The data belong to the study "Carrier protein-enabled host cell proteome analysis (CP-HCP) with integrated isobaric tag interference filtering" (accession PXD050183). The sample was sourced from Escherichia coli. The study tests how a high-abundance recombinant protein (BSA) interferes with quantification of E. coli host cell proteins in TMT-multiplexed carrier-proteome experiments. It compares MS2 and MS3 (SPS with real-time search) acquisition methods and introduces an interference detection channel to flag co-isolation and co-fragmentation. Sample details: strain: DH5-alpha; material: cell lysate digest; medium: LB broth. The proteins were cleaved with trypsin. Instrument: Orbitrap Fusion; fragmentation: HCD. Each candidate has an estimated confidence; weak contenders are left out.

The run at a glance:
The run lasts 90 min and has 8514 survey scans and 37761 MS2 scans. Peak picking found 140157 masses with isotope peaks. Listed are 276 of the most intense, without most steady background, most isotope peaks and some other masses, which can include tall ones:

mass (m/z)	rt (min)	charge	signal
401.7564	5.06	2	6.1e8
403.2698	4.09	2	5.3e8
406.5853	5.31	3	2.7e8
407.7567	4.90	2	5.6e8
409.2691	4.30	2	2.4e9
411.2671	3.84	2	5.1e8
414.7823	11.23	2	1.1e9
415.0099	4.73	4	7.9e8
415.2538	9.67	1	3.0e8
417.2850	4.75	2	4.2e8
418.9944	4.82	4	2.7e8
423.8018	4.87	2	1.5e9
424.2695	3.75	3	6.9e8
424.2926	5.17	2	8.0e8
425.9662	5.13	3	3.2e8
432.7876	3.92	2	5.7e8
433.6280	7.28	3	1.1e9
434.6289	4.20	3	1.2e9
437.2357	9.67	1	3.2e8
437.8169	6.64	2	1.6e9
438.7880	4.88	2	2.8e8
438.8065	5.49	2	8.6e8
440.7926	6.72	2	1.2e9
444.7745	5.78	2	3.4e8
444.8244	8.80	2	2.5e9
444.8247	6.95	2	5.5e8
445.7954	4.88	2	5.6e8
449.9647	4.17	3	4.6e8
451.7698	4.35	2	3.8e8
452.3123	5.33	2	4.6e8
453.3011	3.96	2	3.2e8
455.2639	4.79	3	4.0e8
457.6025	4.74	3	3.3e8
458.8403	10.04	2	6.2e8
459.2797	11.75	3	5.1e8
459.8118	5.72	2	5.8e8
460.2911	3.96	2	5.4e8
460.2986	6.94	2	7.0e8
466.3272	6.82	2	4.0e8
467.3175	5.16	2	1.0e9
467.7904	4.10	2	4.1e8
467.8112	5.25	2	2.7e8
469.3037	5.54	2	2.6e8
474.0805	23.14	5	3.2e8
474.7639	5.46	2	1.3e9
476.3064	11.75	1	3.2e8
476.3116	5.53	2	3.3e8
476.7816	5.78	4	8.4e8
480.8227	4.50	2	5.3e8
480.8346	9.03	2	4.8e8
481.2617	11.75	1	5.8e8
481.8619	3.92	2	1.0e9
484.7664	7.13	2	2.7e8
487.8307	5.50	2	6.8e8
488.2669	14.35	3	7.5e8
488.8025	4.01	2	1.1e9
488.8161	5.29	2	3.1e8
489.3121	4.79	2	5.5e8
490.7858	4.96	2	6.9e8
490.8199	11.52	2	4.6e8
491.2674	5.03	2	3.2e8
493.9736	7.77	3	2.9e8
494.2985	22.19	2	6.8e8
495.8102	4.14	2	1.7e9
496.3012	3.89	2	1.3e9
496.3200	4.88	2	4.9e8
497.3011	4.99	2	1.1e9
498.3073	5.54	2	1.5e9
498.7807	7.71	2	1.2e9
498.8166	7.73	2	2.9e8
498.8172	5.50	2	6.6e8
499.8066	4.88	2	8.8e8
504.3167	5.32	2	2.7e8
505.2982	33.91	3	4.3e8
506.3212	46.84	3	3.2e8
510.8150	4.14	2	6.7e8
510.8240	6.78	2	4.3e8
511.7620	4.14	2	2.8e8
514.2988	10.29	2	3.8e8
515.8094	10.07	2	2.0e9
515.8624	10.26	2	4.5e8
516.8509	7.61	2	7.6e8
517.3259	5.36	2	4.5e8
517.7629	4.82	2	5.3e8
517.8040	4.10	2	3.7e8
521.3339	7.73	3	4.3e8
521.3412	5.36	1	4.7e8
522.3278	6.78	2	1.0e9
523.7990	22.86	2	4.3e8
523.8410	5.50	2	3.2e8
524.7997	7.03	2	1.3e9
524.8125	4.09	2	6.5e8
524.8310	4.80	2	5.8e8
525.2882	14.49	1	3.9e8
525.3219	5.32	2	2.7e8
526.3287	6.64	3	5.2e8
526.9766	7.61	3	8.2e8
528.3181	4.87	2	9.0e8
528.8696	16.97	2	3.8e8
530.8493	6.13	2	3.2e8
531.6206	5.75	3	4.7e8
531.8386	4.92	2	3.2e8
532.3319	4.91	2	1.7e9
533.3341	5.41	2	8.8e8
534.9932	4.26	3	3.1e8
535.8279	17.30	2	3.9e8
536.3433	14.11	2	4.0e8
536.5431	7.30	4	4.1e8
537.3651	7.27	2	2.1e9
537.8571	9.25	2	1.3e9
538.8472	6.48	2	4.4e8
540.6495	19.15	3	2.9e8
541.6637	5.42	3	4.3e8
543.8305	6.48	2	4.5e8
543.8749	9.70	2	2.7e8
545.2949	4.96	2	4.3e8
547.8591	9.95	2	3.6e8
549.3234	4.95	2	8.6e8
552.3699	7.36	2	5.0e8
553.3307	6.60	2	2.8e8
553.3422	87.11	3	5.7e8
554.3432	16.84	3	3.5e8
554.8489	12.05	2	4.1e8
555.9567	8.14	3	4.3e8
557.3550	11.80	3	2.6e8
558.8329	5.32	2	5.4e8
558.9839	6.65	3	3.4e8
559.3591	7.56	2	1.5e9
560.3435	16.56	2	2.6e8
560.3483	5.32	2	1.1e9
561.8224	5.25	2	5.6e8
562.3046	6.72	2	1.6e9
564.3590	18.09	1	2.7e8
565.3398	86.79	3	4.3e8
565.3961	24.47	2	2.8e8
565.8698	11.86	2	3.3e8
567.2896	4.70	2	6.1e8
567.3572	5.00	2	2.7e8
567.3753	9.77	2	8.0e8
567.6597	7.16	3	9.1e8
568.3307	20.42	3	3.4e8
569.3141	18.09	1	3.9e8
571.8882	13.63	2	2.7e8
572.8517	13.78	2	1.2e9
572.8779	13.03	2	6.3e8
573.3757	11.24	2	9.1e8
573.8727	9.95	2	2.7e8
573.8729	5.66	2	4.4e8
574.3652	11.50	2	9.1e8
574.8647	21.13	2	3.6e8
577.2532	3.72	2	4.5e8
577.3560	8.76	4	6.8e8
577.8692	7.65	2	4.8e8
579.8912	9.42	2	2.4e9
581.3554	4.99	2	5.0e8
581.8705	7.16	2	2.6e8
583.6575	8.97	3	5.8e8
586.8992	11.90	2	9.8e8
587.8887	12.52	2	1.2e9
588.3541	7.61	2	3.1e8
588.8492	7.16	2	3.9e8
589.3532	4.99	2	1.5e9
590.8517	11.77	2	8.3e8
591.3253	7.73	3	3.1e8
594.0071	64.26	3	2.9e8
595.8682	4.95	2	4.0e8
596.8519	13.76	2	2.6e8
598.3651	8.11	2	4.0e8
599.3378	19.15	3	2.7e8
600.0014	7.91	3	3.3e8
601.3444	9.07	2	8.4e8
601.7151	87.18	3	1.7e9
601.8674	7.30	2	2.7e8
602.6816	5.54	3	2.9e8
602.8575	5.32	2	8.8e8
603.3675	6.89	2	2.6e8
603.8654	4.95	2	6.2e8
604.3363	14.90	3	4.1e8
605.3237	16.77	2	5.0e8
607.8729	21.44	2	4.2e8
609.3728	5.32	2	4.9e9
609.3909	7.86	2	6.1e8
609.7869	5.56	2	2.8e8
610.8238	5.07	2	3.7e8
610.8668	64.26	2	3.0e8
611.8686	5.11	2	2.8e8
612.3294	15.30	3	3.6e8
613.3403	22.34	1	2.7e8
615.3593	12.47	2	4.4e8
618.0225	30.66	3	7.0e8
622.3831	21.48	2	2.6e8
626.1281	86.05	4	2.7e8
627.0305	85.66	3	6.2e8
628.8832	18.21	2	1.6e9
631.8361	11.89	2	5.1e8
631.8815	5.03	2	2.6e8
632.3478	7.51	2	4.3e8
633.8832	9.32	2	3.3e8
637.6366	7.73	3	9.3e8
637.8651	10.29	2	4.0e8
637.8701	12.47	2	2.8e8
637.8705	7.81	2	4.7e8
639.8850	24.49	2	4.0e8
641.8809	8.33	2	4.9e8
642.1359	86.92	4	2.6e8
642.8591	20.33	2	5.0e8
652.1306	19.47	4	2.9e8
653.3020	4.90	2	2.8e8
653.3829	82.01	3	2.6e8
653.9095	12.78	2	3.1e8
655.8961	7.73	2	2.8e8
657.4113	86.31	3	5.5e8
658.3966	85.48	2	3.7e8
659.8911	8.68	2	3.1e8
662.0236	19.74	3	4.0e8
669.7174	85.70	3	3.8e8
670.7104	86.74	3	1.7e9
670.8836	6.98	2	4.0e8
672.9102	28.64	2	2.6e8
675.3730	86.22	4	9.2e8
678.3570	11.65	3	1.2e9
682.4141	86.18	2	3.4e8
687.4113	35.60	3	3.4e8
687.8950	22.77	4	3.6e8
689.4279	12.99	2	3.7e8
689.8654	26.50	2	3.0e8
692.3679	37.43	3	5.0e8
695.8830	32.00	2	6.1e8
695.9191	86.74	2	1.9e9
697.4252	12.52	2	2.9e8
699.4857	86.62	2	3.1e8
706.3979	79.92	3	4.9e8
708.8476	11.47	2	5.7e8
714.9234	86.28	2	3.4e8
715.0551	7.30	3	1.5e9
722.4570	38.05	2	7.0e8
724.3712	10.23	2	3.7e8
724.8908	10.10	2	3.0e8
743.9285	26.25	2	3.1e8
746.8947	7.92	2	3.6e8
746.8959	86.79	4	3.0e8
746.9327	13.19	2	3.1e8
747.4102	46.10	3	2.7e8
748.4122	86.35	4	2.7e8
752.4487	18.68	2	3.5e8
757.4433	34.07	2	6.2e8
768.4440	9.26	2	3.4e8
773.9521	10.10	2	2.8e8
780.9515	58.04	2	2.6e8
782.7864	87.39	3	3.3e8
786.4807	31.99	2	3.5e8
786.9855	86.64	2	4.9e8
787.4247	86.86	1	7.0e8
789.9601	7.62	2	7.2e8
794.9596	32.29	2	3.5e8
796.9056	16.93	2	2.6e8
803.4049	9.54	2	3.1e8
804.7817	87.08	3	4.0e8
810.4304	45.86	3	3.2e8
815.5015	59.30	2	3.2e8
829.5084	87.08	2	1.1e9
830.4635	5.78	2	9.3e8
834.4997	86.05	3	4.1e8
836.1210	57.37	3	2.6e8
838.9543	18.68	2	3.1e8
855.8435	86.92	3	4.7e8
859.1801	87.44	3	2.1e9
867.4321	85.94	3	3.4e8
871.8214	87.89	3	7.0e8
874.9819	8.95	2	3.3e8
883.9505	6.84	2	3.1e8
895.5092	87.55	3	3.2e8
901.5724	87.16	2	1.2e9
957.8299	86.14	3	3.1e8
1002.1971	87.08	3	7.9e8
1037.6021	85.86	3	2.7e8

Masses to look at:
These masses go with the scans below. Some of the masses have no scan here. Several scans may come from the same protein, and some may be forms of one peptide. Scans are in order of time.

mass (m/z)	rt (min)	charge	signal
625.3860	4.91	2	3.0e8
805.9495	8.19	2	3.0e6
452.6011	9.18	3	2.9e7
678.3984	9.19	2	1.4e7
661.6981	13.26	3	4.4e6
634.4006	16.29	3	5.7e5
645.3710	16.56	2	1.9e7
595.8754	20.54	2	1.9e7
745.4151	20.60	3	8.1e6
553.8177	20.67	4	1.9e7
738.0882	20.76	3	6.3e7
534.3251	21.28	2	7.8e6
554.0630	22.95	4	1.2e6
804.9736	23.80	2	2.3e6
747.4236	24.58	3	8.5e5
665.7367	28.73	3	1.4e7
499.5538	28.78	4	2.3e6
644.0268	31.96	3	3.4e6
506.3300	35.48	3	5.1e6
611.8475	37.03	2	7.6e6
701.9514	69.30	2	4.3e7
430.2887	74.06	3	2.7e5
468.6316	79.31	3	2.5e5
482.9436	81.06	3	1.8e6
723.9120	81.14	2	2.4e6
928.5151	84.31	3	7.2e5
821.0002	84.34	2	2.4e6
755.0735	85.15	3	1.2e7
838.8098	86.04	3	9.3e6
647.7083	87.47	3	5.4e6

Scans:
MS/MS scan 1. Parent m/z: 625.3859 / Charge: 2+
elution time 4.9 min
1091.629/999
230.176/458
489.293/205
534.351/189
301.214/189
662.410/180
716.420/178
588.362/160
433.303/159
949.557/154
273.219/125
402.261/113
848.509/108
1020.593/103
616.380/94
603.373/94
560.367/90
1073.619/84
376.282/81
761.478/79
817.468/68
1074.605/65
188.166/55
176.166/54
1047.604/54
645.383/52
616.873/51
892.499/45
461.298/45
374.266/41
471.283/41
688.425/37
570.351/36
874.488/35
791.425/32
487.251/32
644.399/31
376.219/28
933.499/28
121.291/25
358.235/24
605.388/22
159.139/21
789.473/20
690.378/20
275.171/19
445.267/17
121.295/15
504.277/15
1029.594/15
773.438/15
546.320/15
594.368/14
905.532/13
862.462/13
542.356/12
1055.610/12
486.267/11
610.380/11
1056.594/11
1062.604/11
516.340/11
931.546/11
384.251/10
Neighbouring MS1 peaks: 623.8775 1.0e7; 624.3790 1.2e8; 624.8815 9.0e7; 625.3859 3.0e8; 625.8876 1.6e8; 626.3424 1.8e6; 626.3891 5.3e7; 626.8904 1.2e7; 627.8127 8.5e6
Annotation: 273.219 (a1), 301.214 (b1), 374.266 (a2), 376.282 (y1), 384.251 (b2-H2O), 402.261 (b2), 433.303 (y2), 461.298 (a3), 471.283 (b3-H2O), 489.293 (b3), 516.340 (y3-H2O), 534.351 (y3), 560.367 (a4), 570.351 (b4-H2O), 588.362 (b4), 616.380 (prec-H2O 2+), 616.873 (prec-NH3 2+), 644.399 (y4-H2O), 645.383 (y4-NH3), 662.410 (y4), 688.425 (a5), 716.420 (b5), 761.478 (y5), 789.473 (a6), 817.468 (b6), 848.509 (y6), 874.488 (b7), 931.546 (y7-H2O), 949.557 (y7)
Sequence: [+229.1629]-ATSVQTGK[+229.1629] [99%]

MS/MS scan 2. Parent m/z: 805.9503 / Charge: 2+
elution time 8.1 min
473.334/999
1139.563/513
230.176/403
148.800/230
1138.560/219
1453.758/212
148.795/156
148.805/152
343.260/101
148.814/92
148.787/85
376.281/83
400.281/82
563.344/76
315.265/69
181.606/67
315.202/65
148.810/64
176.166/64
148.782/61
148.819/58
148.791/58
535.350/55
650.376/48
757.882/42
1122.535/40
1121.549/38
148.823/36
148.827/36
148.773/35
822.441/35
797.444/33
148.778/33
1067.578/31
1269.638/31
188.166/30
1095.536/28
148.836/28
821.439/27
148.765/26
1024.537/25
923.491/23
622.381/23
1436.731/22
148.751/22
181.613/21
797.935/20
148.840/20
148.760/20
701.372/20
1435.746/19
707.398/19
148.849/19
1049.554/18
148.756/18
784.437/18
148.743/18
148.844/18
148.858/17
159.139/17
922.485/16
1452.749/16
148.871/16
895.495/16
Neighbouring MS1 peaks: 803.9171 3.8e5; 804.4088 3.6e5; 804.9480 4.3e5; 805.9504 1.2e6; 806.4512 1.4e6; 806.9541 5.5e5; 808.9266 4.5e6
Annotation: 315.265 (a1), 343.260 (b1), 376.281 (y1), 400.281 (b2), 473.334 (y2), 535.350 (a3), 563.344 (b3), 622.381 (a4), 650.376 (b4), 707.398 (b5), 797.444 (prec-NH3 2+), 821.439 (b6), 922.485 (b7), 1121.549 (b9-NH3), 1138.560 (b9)
Sequence: [+229.1629]-LGYSGNTTDPK[+229.1629] [99%]

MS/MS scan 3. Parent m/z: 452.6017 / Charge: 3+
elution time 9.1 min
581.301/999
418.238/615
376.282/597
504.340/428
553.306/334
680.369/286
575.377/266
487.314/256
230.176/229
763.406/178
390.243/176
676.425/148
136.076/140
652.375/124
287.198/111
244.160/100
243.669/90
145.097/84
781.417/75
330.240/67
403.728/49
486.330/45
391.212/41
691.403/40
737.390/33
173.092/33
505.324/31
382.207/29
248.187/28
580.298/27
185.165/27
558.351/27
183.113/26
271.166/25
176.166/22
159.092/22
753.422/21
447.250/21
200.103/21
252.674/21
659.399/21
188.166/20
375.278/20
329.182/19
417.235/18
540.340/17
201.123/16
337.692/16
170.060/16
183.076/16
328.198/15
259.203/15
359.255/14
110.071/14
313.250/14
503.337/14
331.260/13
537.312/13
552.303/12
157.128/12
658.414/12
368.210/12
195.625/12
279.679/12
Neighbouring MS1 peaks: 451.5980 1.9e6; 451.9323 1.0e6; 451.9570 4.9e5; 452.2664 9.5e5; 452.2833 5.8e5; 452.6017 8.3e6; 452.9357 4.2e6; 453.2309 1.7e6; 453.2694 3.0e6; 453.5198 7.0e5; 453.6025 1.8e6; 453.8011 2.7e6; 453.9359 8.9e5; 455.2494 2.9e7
Annotation: 136.076 (Y immonium), 145.097 (int. TA-CO), 173.092 (int. TA), 244.160 (y2-NH3 2+), 252.674 (y2 2+), 259.203 (a1), 279.679 (y3-NH3 2+), 287.198 (b1), 359.255 (y1-NH3), 376.282 (y1), 390.243 (a2), 418.238 (b2), 486.330 (y2-H2O), 487.314 (y2-NH3), 504.340 (y2), 553.306 (a3), 558.351 (y3-NH3), 575.377 (y3), 581.301 (b3), 652.375 (a4), 658.414 (y4-H2O), 659.399 (y4-NH3), 676.425 (y4), 680.369 (b4), 753.422 (a5), 763.406 (b5-H2O), 781.417 (b5)
Sequence: [+229.1629]-GMYVTAQK[+229.1629] [99%]

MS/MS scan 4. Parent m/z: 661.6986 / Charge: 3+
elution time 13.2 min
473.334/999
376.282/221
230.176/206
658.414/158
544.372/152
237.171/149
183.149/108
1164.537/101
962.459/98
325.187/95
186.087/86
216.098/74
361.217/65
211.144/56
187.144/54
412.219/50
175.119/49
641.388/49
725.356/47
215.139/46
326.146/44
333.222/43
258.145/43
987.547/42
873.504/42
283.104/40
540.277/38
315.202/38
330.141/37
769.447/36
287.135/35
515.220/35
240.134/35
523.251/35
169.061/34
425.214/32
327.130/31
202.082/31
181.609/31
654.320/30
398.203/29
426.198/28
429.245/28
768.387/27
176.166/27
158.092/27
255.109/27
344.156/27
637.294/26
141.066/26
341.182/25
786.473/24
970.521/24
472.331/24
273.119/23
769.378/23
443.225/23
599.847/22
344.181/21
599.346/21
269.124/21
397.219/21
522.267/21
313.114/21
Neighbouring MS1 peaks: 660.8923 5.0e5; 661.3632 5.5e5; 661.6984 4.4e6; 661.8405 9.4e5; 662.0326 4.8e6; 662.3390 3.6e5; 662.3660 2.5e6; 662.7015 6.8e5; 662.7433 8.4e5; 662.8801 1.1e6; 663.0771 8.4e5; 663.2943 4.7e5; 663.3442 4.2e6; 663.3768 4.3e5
Annotation: 158.092 (a2), 169.061 (b2-NH3), 183.149 (int. PI-CO), 186.087 (b2), 187.144 (int. TL-CO), 202.082 (int. NS), 211.144 (int. PI), 215.139 (int. TL), 216.098 (int. NT), 237.171 (y2 2+), 240.134 (int. TGV-H2O), 255.109 (int. NTG-H2O), 258.145 (int. TGV), 269.124 (b3-H2O), 273.119 (int. NTG), 287.135 (b3), 325.187 (int. PIN), 326.146 (b4-H2O), 327.130 (b4-NH3), 330.141 (int. NSQ), 344.156 (b4), 344.181 (int. TLE), 376.282 (y1), 412.219 (int. PINS), 425.214 (b5-H2O), 426.198 (b5-NH3), 443.225 (b5), 473.334 (y2), 540.277 (int. PINSQ), 544.372 (y3), 599.346 (y9 2+), 599.847 (y9 2+ M+1), 641.388 (y4-NH3), 654.320 (int. PINSQN), 658.414 (y4), 768.387 (b8-H2O), 769.378 (b8-NH3), 769.447 (y5-NH3), 786.473 (y5), 873.504 (y6), 970.521 (y7-NH3), 987.547 (y7)
Sequence: ANTGVTLEPINSQNAPK[+229.1629] [99%]

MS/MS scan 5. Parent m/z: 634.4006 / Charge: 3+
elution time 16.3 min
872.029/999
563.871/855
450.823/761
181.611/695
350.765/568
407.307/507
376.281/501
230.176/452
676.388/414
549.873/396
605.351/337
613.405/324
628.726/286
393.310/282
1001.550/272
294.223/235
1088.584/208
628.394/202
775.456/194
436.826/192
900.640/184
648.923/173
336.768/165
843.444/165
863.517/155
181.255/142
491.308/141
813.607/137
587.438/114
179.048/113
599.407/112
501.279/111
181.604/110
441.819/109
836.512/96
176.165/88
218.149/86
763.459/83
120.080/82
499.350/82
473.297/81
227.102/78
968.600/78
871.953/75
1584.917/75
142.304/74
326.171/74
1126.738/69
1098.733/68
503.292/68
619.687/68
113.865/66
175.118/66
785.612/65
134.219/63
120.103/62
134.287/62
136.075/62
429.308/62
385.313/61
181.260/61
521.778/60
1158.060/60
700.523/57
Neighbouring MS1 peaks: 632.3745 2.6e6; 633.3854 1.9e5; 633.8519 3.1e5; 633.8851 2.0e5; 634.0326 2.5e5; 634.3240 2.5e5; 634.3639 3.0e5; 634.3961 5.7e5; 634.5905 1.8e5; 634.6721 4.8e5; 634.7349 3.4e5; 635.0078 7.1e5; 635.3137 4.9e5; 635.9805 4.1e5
Annotation: 294.223 (b1 2+), 350.765 (b2 2+), 376.281 (y1), 407.307 (b3 2+), 441.819 (b4-H2O 2+), 450.823 (b4 2+), 473.297 (y2-H2O), 491.308 (y2), 499.350 (b5 2+), 501.279 (y7 2+), 563.871 (b6 2+), 587.438 (b1), 605.351 (y3), 613.405 (b7 2+), 628.394 (prec-H2O 3+), 628.726 (prec-NH3 3+), 648.923 (b8 2+), 676.388 (y4), 700.523 (b2), 763.459 (b10 2+), 775.456 (y5), 785.612 (a3), 813.607 (b3), 900.640 (b4), 1001.550 (y7), 1088.584 (y8), 1126.738 (b6)
Sequence: [+229.1629]-K[+229.1629]LLSPEVANDK[+229.1629] [99%]

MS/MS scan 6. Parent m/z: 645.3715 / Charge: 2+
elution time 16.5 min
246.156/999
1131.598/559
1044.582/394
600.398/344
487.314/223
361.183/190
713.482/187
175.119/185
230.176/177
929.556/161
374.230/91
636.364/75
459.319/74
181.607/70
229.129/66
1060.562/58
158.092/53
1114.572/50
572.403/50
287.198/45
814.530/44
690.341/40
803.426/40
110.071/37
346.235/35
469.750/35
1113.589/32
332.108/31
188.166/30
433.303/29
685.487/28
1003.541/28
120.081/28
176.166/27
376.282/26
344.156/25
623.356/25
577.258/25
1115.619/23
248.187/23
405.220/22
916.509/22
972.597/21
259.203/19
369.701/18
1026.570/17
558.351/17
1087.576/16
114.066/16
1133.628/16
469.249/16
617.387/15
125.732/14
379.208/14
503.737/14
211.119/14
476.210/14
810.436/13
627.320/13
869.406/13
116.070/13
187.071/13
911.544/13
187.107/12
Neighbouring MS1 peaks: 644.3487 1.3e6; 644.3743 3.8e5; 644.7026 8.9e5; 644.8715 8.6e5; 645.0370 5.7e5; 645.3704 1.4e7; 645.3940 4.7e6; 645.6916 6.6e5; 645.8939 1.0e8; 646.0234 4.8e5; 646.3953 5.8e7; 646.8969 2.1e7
Annotation: 158.092 (y1-NH3), 175.119 (y1), 187.071 (int. DA), 229.129 (y2-NH3), 246.156 (y2), 332.108 (int. TDD), 344.156 (y3-NH3), 361.183 (y3), 476.210 (y4), 577.258 (y5), 600.398 (b4), 636.364 (prec-H2O 2+), 690.341 (y6), 713.482 (b5), 803.426 (y7), 814.530 (b6), 911.544 (b7-H2O), 916.509 (y8), 929.556 (b7), 1003.541 (y9), 1026.570 (b8-H2O), 1044.582 (b8), 1115.619 (b9)
Sequence: [+229.1629]-GSLLLTDDAR [99%]

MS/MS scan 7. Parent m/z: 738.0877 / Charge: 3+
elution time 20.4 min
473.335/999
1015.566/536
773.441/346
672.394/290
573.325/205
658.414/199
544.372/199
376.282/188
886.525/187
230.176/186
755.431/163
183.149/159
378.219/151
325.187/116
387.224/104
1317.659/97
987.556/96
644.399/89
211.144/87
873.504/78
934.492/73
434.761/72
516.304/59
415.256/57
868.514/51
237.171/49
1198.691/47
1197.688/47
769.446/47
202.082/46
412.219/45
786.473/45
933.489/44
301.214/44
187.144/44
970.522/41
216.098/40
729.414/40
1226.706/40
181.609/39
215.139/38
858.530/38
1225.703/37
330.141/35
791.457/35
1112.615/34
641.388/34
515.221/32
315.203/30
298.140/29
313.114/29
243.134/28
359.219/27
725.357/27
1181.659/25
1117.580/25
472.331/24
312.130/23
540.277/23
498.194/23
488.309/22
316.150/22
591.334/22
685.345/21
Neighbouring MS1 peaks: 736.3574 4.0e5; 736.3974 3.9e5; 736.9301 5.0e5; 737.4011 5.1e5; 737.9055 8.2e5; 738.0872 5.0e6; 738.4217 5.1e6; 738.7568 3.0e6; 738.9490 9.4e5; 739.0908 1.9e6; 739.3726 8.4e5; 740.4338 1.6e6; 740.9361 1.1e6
Compared with scan 4, this peptide measures about 229.17 Da heavier. Recurring here: that scan's y1, y2, y2 2+, y3, y4, y5, y6 and y7. Shifted by that mass: that scan's b2 to 415.256, b3 to 516.304, b4 to 573.325, b5 to 672.394.
Annotation: 183.149 (int. PI-CO), 187.144 (int. TL-CO), 202.082 (int. NS), 211.144 (int. PI), 215.139 (int. TL), 216.098 (int. NT), 237.171 (y2 2+), 243.134 (int. LE), 301.214 (b1), 330.141 (int. NSQ), 376.282 (y1), 415.256 (b2), 473.335 (y2), 488.309 (a3), 516.304 (b3), 544.372 (y3), 573.325 (b4), 641.388 (y4-NH3), 644.399 (a5), 658.414 (y4), 672.394 (b5), 755.431 (b6-H2O), 769.446 (y5-NH3), 773.441 (b6), 786.473 (y5), 858.530 (a7), 868.514 (b7-H2O), 873.504 (y6), 886.525 (b7), 970.522 (y7-NH3), 987.556 (y7), 1015.566 (b8), 1112.615 (b9), 1197.688 (y9), 1198.691 (y9 M+1), 1225.703 (b10), 1226.706 (b10 M+1)
Sequence: [+229.1629]-ANTGVTLEPINSQNAPK[+229.1629] [99%]

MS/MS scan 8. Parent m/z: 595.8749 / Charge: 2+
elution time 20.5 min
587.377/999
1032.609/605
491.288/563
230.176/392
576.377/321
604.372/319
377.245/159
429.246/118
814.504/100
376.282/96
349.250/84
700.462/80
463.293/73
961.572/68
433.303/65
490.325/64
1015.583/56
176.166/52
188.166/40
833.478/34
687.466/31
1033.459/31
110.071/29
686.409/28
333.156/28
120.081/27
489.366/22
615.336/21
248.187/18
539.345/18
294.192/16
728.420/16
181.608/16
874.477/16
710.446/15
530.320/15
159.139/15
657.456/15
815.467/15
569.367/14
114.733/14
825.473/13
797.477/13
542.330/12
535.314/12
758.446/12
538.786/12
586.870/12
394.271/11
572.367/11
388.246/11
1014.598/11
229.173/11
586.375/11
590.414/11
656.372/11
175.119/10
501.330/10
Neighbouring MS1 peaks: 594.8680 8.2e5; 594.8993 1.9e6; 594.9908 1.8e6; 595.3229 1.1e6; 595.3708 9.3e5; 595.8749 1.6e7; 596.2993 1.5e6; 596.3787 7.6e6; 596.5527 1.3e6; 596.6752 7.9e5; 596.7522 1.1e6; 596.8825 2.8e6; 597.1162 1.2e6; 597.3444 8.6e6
Annotation: 120.081 (F immonium), 294.192 (y4 2+), 349.250 (a1), 376.282 (y1), 377.245 (b1), 433.303 (y2), 463.293 (a2), 490.325 (y3), 491.288 (b2), 569.367 (y4-H2O), 576.377 (a3), 586.870 (prec-H2O 2+), 587.377 (y4), 604.372 (b3), 700.462 (y5), 758.446 (b5), 797.477 (y6-NH3), 814.504 (y6), 815.467 (b6)
Sequence: [+229.1629]-FNIPGGK[+229.1629] [99%]

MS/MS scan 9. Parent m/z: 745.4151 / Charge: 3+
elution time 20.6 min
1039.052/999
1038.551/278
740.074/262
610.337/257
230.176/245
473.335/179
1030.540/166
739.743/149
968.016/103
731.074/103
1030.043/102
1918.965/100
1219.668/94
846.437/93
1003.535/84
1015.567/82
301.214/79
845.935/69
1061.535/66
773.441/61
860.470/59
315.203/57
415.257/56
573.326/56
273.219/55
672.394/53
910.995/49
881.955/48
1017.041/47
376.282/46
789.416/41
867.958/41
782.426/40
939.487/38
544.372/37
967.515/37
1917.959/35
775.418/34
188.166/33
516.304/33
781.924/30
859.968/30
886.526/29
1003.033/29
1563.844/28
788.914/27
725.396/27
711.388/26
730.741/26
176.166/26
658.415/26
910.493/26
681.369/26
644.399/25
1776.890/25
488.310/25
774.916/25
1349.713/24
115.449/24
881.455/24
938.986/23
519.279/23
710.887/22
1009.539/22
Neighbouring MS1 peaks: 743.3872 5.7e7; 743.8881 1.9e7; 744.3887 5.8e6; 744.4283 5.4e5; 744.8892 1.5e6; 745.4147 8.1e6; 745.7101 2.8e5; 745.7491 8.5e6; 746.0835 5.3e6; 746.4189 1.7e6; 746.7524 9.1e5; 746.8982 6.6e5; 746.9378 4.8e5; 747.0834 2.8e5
Annotation: nothing assigned
Sequence: not identified

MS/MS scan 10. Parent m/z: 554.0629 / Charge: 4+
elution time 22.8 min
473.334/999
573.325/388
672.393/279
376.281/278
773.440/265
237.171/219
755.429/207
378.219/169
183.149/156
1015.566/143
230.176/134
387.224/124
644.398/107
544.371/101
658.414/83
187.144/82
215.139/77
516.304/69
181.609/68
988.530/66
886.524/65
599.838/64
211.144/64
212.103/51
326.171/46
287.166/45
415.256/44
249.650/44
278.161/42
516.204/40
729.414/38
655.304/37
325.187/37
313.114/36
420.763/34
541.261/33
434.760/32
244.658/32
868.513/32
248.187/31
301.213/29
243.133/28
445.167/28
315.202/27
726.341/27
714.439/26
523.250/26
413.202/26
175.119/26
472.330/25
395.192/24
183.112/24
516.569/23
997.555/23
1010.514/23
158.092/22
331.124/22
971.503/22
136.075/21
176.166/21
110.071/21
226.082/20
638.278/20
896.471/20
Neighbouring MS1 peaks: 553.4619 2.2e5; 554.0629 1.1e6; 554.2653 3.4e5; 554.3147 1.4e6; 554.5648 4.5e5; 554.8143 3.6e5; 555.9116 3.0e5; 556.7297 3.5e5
Compared with scan 7, the neutral mass is about 0.98 Da heavier. Shared peaks include that scan's b6, b7, b8, y1, y2, y2 2+, y3 and y4. Moved by the same mass: scan 7's y7 to 988.530.
Annotation: 237.171 (y2 2+), 301.213 (b1), 376.281 (y1), 415.256 (b2), 473.334 (y2), 516.304 (b3), 544.371 (y3), 573.325 (b4), 599.838 (y9 2+), 644.398 (a5), 658.414 (y4), 672.393 (b5), 755.429 (b6-H2O), 773.440 (b6), 868.513 (b7-H2O), 886.524 (b7), 971.503 (y7-NH3), 988.530 (y7), 997.555 (b8-H2O), 1015.566 (b8)
Sequence: [+229.1629]-ANTGVTLEPIN[+0.9840]SQNAPK[+229.1629] [55%]; else [+229.1629]-ANTGVTLEPINSQ[+0.9840]NAPK[+229.1629] [40%]

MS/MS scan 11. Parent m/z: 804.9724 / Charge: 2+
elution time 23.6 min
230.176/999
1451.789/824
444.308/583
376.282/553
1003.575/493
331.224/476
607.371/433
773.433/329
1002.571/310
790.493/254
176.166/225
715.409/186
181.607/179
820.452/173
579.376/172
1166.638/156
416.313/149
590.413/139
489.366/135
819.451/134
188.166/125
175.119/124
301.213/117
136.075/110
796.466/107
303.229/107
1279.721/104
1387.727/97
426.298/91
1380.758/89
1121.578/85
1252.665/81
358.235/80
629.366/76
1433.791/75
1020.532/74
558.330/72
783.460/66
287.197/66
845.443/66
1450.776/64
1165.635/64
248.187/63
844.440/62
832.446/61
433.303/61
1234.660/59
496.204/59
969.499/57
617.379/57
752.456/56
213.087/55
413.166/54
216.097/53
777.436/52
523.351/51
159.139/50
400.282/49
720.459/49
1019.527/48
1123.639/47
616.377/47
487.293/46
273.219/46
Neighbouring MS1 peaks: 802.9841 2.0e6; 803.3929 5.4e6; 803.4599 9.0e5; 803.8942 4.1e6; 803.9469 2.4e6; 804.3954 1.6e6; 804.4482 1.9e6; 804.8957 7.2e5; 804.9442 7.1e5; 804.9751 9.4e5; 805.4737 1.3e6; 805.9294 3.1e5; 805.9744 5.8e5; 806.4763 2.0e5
Annotation: 136.075 (Y immonium), 303.229 (a1), 331.224 (b1), 376.282 (y1), 416.313 (a2), 426.298 (b2-H2O), 444.308 (b2), 489.366 (y2), 579.376 (a3), 590.413 (y3), 607.371 (b3), 790.493 (y5), 796.466 (prec-NH3 2+), 819.451 (b5), 1002.571 (y7), 1019.527 (b7), 1165.635 (y8)
Sequence: [+229.1629]-TLYPDAETIK[+229.1629] [99%]

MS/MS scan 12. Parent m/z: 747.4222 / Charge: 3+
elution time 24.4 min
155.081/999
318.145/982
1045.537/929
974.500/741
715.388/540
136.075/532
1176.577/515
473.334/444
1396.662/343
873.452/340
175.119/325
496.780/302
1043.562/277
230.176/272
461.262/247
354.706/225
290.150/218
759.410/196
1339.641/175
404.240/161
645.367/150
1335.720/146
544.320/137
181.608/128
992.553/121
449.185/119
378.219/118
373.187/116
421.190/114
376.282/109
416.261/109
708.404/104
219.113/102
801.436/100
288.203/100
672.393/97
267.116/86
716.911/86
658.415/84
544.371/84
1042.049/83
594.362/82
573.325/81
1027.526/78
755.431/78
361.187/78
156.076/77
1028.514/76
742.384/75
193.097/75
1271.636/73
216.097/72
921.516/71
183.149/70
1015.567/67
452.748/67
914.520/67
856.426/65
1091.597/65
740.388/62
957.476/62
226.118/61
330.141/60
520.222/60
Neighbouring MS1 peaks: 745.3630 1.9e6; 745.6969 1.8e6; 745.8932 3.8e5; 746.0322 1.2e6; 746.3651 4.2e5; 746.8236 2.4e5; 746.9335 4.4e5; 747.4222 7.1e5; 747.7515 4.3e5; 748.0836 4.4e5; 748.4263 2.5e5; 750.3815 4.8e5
Annotation: 376.282 (y1), 473.334 (y2), 544.371 (y3), 573.325 (b4), 658.415 (y4), 672.393 (b5), 801.436 (b6), 914.520 (b7), 1015.567 (a8), 1043.562 (b8)
Sequence: [+229.1629]-ANTGVT[+27.9949]LEPINSQNAPK[+229.1629] [40%]

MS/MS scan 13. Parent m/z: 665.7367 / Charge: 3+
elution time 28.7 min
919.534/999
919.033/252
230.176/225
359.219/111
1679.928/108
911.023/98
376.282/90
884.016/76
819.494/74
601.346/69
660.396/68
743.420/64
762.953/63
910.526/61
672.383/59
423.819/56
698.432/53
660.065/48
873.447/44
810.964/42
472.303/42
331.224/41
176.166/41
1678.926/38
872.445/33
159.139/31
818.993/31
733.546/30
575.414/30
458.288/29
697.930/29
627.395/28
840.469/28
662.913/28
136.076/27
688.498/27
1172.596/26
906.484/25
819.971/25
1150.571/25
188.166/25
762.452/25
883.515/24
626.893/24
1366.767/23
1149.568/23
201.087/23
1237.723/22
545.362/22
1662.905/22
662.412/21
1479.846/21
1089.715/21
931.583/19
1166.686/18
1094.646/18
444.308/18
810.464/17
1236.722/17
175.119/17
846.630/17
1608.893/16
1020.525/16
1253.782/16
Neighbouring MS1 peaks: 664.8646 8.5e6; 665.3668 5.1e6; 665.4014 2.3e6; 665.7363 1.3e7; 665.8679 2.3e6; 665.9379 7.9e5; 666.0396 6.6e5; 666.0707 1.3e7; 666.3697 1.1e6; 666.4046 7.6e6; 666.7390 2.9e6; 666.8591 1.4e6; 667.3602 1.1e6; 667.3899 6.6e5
Annotation: 136.076 (Y immonium), 331.224 (a1), 359.219 (b1), 376.282 (y1), 423.819 (y3 2+), 444.308 (a2), 472.303 (b2), 545.362 (y5 2+), 601.346 (b3), 626.893 (y6 2+), 627.395 (y6 2+ M+1), 660.065 (prec-NH3 3+), 660.396 (prec-NH3 3+ M+1), 662.412 (y7 2+), 662.913 (y7 2+ M+1), 672.383 (b4), 697.930 (y8 2+), 733.546 (y2), 743.420 (b5), 762.452 (y9 2+), 810.464 (b10 2+), 818.993 (y10 2+), 846.630 (y3), 906.484 (b6), 1020.525 (b7), 1089.715 (y5), 1149.568 (b8), 1150.571 (b8 M+1)
Sequence: [+229.1629]-EIEAAYNELK[+229.1629]K[+229.1629] [99%]

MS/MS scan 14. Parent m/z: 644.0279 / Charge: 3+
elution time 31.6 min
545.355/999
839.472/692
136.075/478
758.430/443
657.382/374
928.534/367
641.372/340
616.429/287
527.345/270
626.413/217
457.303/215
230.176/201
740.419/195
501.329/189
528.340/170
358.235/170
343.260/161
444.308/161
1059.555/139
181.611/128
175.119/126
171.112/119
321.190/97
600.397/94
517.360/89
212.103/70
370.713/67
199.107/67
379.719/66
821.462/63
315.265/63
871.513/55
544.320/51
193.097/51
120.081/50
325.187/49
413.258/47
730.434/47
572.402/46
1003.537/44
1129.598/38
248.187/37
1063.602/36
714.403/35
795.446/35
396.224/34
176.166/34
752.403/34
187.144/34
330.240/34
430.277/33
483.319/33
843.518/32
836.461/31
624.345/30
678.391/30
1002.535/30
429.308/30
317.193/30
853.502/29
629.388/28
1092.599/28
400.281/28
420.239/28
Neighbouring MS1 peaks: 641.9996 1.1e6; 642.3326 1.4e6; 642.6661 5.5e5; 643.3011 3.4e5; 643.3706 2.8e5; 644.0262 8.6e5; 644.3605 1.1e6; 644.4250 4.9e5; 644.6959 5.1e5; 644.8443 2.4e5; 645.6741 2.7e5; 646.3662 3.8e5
Annotation: 136.075 (Y immonium), 171.112 (int. VA), 175.119 (y1), 199.107 (int. PT), 212.103 (int. PN), 317.193 (y3), 321.190 (y6 2+), 325.187 (int. PNL), 396.224 (int. PNLA), 420.239 (y8 2+), 429.308 (a2), 430.277 (y4), 457.303 (b2), 528.340 (b3), 544.320 (y5), 624.345 (y6-NH3), 641.372 (y6), 657.382 (b4), 730.434 (a5), 740.419 (b5-H2O), 758.430 (b5), 821.462 (y8-H2O), 839.472 (y8), 843.518 (a6), 853.502 (b6-H2O), 871.513 (b6), 928.534 (b7), 1002.535 (y9), 1059.555 (y10)
Sequence: [+229.1629]-QVAETIGYPTPNLAAR [99%]

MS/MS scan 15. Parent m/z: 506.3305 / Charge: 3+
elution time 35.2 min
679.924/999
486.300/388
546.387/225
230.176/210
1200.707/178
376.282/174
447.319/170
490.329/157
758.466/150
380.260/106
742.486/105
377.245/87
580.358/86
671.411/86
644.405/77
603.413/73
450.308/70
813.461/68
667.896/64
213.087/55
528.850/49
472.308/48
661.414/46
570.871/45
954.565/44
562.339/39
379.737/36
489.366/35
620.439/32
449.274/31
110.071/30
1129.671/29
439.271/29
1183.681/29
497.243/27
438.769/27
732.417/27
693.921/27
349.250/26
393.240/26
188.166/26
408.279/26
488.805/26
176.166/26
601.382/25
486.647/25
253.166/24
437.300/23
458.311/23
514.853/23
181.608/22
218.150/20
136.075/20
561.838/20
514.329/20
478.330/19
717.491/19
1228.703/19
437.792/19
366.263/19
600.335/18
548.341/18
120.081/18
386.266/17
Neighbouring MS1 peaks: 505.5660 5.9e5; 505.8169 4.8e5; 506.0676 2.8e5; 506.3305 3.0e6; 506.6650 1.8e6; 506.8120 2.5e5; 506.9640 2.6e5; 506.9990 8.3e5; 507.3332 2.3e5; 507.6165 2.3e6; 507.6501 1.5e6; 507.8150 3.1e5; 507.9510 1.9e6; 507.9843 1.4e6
Annotation: 120.081 (F immonium), 213.087 (int. PD), 349.250 (a1), 376.282 (y1), 377.245 (b1), 379.737 (y5 2+), 380.260 (b4 2+), 447.319 (y2), 449.274 (y6-NH3 2+), 472.308 (b2-H2O), 486.300 (b6 2+), 490.329 (b2), 514.329 (y7 2+), 546.387 (y3), 562.339 (b8-H2O 2+), 570.871 (y8 2+), 603.413 (b3), 661.414 (y4), 742.486 (b4-NH3), 758.466 (y5), 954.565 (b6-NH3)
Sequence: [+229.1629]-FLLRPDVAK[+229.1629] [99%]

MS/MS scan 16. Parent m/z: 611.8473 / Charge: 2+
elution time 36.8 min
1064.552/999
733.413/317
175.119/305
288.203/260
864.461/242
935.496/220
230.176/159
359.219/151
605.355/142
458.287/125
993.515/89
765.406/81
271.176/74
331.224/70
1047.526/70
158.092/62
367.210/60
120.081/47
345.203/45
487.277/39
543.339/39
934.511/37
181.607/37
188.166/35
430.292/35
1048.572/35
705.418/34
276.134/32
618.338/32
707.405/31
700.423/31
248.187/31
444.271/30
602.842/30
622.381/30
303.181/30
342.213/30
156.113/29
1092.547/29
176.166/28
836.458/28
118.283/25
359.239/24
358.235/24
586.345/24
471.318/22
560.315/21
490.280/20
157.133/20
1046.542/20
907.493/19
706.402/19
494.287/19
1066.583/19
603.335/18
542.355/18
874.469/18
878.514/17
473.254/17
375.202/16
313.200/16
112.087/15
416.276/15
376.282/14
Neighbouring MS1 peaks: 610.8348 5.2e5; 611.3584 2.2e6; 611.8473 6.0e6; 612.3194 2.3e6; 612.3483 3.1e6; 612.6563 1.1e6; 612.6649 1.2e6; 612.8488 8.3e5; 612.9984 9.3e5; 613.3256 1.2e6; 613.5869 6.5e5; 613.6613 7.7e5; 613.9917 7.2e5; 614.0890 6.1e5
Annotation: 112.087 (R-NH3 immonium), 120.081 (F immonium), 158.092 (y1-NH3), 175.119 (y1), 271.176 (y2-NH3), 276.134 (int. FQ), 288.203 (y2), 331.224 (a1), 342.213 (y3-NH3), 359.219 (b1), 359.239 (y3), 375.202 (int. VFQ), 430.292 (a2), 458.287 (b2), 473.254 (y4-NH3), 490.280 (y4), 602.842 (prec-H2O 2+), 603.335 (prec-NH3 2+), 605.355 (b3), 618.338 (y5), 705.418 (a4), 733.413 (b4), 765.406 (y6), 836.458 (a5), 864.461 (b5), 907.493 (a6), 935.496 (b6), 1048.572 (b7)
Sequence: [+229.1629]-EVFQMALR [99%]

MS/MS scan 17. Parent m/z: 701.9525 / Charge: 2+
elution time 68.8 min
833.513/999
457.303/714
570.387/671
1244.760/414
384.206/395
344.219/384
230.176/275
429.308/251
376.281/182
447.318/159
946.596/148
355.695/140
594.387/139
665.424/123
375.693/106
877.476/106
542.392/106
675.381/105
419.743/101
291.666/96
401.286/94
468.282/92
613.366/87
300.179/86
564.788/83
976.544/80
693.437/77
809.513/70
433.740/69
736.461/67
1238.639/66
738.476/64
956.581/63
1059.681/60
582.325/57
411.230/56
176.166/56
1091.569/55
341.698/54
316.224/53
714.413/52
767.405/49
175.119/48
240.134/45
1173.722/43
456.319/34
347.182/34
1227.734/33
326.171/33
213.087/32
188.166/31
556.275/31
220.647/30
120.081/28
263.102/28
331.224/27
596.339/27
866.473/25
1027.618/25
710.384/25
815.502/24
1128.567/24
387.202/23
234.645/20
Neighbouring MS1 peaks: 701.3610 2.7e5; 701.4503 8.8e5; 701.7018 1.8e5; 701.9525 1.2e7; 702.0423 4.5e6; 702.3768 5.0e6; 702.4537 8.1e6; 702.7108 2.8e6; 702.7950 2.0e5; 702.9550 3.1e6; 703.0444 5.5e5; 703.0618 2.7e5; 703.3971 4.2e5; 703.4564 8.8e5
Annotation: 120.081 (F immonium), 240.134 (int. PAA), 316.224 (a1), 344.219 (b1), 376.281 (y1), 387.202 (int. PAAF), 429.308 (a2), 447.318 (y2), 457.303 (b2), 542.392 (a3), 570.387 (b3), 594.387 (y3), 665.424 (y4), 693.437 (prec-NH3 2+), 736.461 (y5), 738.476 (b5), 809.513 (b6), 833.513 (y6), 946.596 (y7), 956.581 (b7), 1027.618 (b8), 1059.681 (y8)
Sequence: [+229.1629]-NLLPAAFAK[+229.1629] [99%]
Probable co-eluting peptide: [+229.1629]-THNQGVFDVYTPDILR (3+), giving 175.119 (y1), 401.286 (y3), 468.282 (b2), 582.325 (b3), 710.384 (b4), 767.405 (b5), 866.473 (b6), 1128.567 (b8)

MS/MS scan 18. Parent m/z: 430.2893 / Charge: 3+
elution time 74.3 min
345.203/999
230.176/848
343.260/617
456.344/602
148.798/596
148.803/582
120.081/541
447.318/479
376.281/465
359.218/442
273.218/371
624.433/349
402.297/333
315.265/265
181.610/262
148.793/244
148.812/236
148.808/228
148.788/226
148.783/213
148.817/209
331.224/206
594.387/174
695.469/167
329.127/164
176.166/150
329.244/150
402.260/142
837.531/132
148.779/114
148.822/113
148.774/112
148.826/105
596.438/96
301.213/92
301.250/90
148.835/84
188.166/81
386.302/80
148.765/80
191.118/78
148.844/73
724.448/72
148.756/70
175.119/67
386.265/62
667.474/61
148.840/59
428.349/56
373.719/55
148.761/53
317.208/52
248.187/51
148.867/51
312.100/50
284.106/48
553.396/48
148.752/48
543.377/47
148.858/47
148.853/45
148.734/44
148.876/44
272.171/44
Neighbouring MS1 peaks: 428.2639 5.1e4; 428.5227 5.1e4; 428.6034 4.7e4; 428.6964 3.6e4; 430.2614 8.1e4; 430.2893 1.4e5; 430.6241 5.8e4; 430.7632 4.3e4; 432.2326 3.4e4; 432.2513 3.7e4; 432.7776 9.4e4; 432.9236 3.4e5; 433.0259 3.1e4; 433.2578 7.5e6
Relative to scan 17, the neutral mass is about 114.04 Da lighter. The peaks in common include that scan's y1, y2 and y3. Moved by the same mass: that scan's b2 to 343.260 (b1 here), b3 to 456.344 (b2 here), b5 to 624.433 (b4 here), b6 to 695.469 (b5 here).
Annotation: 120.081 (F immonium), 315.265 (a1), 343.260 (b1), 376.281 (y1), 428.349 (a2), 447.318 (y2), 456.344 (b2), 553.396 (b3), 594.387 (y3), 596.438 (a4), 624.433 (b4), 667.474 (a5), 695.469 (b5)
Sequence: [+229.1629]-LLPAAFAK[+229.1629] [99%]

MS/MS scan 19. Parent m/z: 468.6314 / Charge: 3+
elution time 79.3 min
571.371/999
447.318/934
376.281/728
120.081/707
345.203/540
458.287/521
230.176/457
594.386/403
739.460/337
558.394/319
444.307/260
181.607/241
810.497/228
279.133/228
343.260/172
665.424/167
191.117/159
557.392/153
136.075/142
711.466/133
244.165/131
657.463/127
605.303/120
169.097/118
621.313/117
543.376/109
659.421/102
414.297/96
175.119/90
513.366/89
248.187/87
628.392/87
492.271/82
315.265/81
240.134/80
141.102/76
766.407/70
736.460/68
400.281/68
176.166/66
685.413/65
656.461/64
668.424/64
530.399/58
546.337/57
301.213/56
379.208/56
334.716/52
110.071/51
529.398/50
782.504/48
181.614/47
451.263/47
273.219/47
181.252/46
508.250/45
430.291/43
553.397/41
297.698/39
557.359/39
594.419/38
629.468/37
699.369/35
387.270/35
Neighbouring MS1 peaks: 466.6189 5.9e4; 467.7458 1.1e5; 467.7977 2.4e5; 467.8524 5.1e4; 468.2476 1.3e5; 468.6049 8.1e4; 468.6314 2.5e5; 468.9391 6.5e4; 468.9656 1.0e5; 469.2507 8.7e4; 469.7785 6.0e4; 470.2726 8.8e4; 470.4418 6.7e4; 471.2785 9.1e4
Against scan 17, the neutral mass is about 0.98 Da heavier. Shared peaks include scan 17's y1, y2, y3, y4 and y5. Moved by the same mass: scan 17's b1 to 345.203, b2 to 458.287, b3 to 571.371, b5 to 739.460, b6 to 810.497.
Annotation: 120.081 (F immonium), 141.102 (int. PA-CO), 169.097 (int. PA), 297.698 (y3 2+), 345.203 (b1), 376.281 (y1), 430.291 (a2), 447.318 (y2), 458.287 (b2), 543.376 (a3), 571.371 (b3), 594.386 (y3), 665.424 (y4), 668.424 (b4), 711.466 (a5), 736.460 (y5), 739.460 (b5), 782.504 (a6), 810.497 (b6)
Sequence: [+229.1629]-N[+0.9840]LLPAAFAK[+229.1629] [99%]

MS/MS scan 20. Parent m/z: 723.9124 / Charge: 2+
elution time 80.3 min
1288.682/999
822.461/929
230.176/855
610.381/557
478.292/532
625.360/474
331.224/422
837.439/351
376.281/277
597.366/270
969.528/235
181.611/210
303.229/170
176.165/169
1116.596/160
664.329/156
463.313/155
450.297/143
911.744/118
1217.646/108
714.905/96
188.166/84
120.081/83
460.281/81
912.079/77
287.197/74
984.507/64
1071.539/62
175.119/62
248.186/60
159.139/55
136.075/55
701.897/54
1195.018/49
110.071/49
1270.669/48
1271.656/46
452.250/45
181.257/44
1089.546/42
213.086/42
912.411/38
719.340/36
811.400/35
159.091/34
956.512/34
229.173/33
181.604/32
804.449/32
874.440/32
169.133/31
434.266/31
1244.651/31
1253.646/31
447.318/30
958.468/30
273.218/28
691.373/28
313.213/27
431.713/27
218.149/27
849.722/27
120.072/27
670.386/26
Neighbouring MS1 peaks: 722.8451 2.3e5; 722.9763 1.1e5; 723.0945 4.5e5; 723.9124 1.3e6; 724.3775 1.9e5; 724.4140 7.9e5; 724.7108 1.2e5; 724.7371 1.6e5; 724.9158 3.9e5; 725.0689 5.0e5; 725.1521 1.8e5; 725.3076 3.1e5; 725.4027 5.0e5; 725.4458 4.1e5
Annotation: 120.081 (F immonium), 213.086 (int. PD), 303.229 (a1), 331.224 (b1), 376.281 (y1), 450.297 (a2), 460.281 (b2-H2O), 463.313 (y2), 478.292 (b2), 597.366 (a3), 610.381 (y3), 625.360 (b3), 714.905 (prec-H2O 2+), 804.449 (y5-H2O), 822.461 (y5), 837.439 (b5), 956.512 (a6), 969.528 (y6), 984.507 (b6), 1071.539 (b7), 1116.596 (y7)
Sequence: [+229.1629]-TFFPDFSK[+229.1629] [99%]

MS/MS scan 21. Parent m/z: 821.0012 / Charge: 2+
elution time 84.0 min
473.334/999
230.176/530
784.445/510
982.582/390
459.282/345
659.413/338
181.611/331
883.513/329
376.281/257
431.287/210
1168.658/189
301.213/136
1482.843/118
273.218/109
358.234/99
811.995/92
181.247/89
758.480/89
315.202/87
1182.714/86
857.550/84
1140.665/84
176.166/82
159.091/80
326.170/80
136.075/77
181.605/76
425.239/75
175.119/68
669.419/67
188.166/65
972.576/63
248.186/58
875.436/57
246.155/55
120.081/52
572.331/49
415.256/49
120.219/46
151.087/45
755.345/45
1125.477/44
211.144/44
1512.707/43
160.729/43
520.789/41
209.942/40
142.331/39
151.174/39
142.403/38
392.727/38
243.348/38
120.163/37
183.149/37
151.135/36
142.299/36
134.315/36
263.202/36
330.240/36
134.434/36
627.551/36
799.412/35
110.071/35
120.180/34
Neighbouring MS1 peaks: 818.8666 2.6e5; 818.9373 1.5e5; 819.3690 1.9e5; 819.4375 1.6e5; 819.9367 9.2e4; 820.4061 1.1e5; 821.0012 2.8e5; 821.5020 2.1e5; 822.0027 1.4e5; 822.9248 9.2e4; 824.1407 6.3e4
Annotation: 159.091 (W immonium), 183.149 (int. PI-CO), 211.144 (int. PI), 273.218 (a1), 301.213 (b1), 326.170 (int. PID), 330.240 (a2), 358.234 (b2), 376.281 (y1), 425.239 (int. PIDV), 431.287 (a3), 459.282 (b3), 473.334 (y2), 659.413 (y3), 669.419 (b5), 758.480 (y4), 784.445 (b6), 811.995 (prec-H2O 2+), 857.550 (y5), 883.513 (b7), 972.576 (y6), 982.582 (b8), 1140.665 (a9), 1168.658 (b9), 1182.714 (y8)
Sequence: [+229.1629]-AGTPIDVVWPK[+229.1629] [99%]

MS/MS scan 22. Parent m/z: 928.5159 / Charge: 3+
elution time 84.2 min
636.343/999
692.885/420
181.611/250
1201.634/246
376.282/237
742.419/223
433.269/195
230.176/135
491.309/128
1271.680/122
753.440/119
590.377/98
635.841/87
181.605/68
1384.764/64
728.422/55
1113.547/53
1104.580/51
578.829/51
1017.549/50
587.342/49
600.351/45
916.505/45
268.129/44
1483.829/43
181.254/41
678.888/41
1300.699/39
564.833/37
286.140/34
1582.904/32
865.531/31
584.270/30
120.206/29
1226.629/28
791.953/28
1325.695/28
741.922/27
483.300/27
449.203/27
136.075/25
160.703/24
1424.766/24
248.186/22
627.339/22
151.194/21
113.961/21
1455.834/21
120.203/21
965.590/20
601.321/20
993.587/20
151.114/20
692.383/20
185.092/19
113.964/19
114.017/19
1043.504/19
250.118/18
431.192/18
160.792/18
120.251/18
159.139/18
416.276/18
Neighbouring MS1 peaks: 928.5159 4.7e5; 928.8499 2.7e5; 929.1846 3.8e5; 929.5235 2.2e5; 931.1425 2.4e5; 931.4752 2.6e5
Annotation: 136.075 (Y immonium), 185.092 (int. PS), 286.140 (int. PST), 376.282 (y1), 433.269 (b3 2+), 491.309 (y2), 578.829 (b6 2+), 590.377 (y3), 601.321 (y8 2+), 627.339 (b7-H2O 2+), 636.343 (b7 2+), 692.885 (b8 2+), 742.419 (b9 2+), 753.440 (y4), 791.953 (b10 2+), 865.531 (b3), 916.505 (y5), 965.590 (a5), 993.587 (b5), 1017.549 (y6), 1104.580 (y7), 1201.634 (y8), 1271.680 (b7), 1300.699 (y9), 1384.764 (b8), 1455.834 (a9), 1483.829 (b9), 1582.904 (b10)
Sequence: [+229.1629]-YK[+229.1629]DGAYDLVVPSTYYVDK[+229.1629] [99%]

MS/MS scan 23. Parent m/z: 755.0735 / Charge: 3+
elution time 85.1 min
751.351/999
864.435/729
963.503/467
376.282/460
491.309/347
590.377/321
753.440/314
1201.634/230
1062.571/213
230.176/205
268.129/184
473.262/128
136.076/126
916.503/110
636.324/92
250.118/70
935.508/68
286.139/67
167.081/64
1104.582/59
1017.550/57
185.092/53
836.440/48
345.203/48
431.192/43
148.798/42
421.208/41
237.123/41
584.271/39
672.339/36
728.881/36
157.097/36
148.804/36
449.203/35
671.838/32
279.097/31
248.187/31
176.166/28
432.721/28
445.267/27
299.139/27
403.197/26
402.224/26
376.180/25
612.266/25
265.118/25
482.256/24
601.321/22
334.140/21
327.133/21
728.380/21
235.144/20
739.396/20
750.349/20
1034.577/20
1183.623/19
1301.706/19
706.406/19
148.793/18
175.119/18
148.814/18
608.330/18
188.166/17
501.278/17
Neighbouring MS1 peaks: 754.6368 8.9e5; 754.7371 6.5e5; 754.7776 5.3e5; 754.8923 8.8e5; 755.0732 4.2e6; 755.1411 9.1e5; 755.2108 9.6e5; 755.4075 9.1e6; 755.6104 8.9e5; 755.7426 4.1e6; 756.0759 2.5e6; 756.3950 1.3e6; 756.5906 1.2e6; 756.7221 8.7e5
Relative to scan 22, the neutral mass is about 520.33 Da lighter. Recurring here: scan 22's y2, y3, y4, y5, y6, y7, y8 and y8 2+. Shifted by that mass: scan 22's b3 to 345.203 (b1 here), b5 to 473.262 (b3 here), b7 to 751.351 (b5 here), b8 to 864.435 (b6 here), b9 to 963.503 (b7 here).
Annotation: 136.076 (Y immonium), 157.097 (int. PS-CO), 167.081 (int. PS-H2O), 185.092 (int. PS), 237.123 (int. TY-CO), 265.118 (int. TY), 268.129 (int. PST-H2O), 279.097 (int. YD), 286.139 (int. PST), 345.203 (b1), 376.282 (y1), 402.224 (b2), 445.267 (a3), 449.203 (int. PSTY), 473.262 (b3), 491.309 (y2), 590.377 (y3), 601.321 (y8 2+), 608.330 (a4), 612.266 (int. PSTYY), 636.324 (b4), 751.351 (b5), 753.440 (y4), 836.440 (a6), 864.435 (b6), 916.503 (y5), 935.508 (a7), 963.503 (b7), 1017.550 (y6), 1034.577 (a8), 1062.571 (b8), 1104.582 (y7), 1183.623 (y8-H2O), 1201.634 (y8)
Sequence: [+229.1629]-DGAYDLVVPSTYYVDK[+229.1629] [99%]

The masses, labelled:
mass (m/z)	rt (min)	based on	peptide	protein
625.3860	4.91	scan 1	[+229.1629]-ATSVQTGK[+229.1629]	gadC
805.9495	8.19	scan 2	[+229.1629]-LGYSGNTTDPK[+229.1629]	potD
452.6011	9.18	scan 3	[+229.1629]-GMYVTAQK[+229.1629]	gadC
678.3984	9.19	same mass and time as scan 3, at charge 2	[+229.1629]-GMYVTAQK[+229.1629]	gadC
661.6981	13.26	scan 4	ANTGVTLEPINSQNAPK[+229.1629]	gadC
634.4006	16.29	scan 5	[+229.1629]-K[+229.1629]LLSPEVANDK[+229.1629]	potD
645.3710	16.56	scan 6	[+229.1629]-GSLLLTDDAR	potD
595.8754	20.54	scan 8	[+229.1629]-FNIPGGK[+229.1629]	gadC
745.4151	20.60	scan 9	unlabelled	-
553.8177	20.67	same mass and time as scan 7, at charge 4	[+229.1629]-ANTGVTLEPINSQNAPK[+229.1629]	gadC
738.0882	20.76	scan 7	[+229.1629]-ANTGVTLEPINSQNAPK[+229.1629]	gadC
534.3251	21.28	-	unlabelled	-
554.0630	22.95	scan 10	[+229.1629]-ANTGVTLEPIN[+0.9840]SQNAPK[+229.1629] (site uncertain)	gadC
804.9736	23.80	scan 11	[+229.1629]-TLYPDAETIK[+229.1629]	potD
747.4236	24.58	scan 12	[+229.1629]-ANTGVT[+27.9949]LEPINSQNAPK[+229.1629] (only a guess)	gadC, if the peptide is right
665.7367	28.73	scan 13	[+229.1629]-EIEAAYNELK[+229.1629]K[+229.1629]	potD
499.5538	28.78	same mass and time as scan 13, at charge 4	[+229.1629]-EIEAAYNELK[+229.1629]K[+229.1629]	potD
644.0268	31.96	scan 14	[+229.1629]-QVAETIGYPTPNLAAR	potD
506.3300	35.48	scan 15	[+229.1629]-FLLRPDVAK[+229.1629]	potD
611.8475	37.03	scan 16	[+229.1629]-EVFQMALR	potD
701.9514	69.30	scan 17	[+229.1629]-NLLPAAFAK[+229.1629]	gadC
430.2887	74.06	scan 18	[+229.1629]-LLPAAFAK[+229.1629]	gadC
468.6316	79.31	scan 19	[+229.1629]-N[+0.9840]LLPAAFAK[+229.1629]	gadC
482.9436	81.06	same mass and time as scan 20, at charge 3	[+229.1629]-TFFPDFSK[+229.1629]	gadC
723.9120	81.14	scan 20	[+229.1629]-TFFPDFSK[+229.1629]	gadC
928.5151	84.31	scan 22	[+229.1629]-YK[+229.1629]DGAYDLVVPSTYYVDK[+229.1629]	potD
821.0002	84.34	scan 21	[+229.1629]-AGTPIDVVWPK[+229.1629]	potD
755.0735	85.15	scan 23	[+229.1629]-DGAYDLVVPSTYYVDK[+229.1629]	potD
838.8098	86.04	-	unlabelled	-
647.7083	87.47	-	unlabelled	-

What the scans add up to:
- Scans 1, 3, 4, 7, 8, 10, 17, 18, 19 and 20: 7 peptides of Glutamate/gamma-aminobutyrate antiporter (gadC, P63235). These scans cover residues 2-9, 193-200, 315-331, 403-409 and 473-489 of its 511 residues. Scan 12 may belong here too.
- Scans 2, 5, 6, 11, 13, 14, 15, 16, 21, 22 and 23: 11 peptides of Spermidine/putrescine-binding periplasmic protein (potD, P0AFK9). These scans cover residues 72-89, 161-178, 180-201, 239-249 and 277-322 of its 348 residues.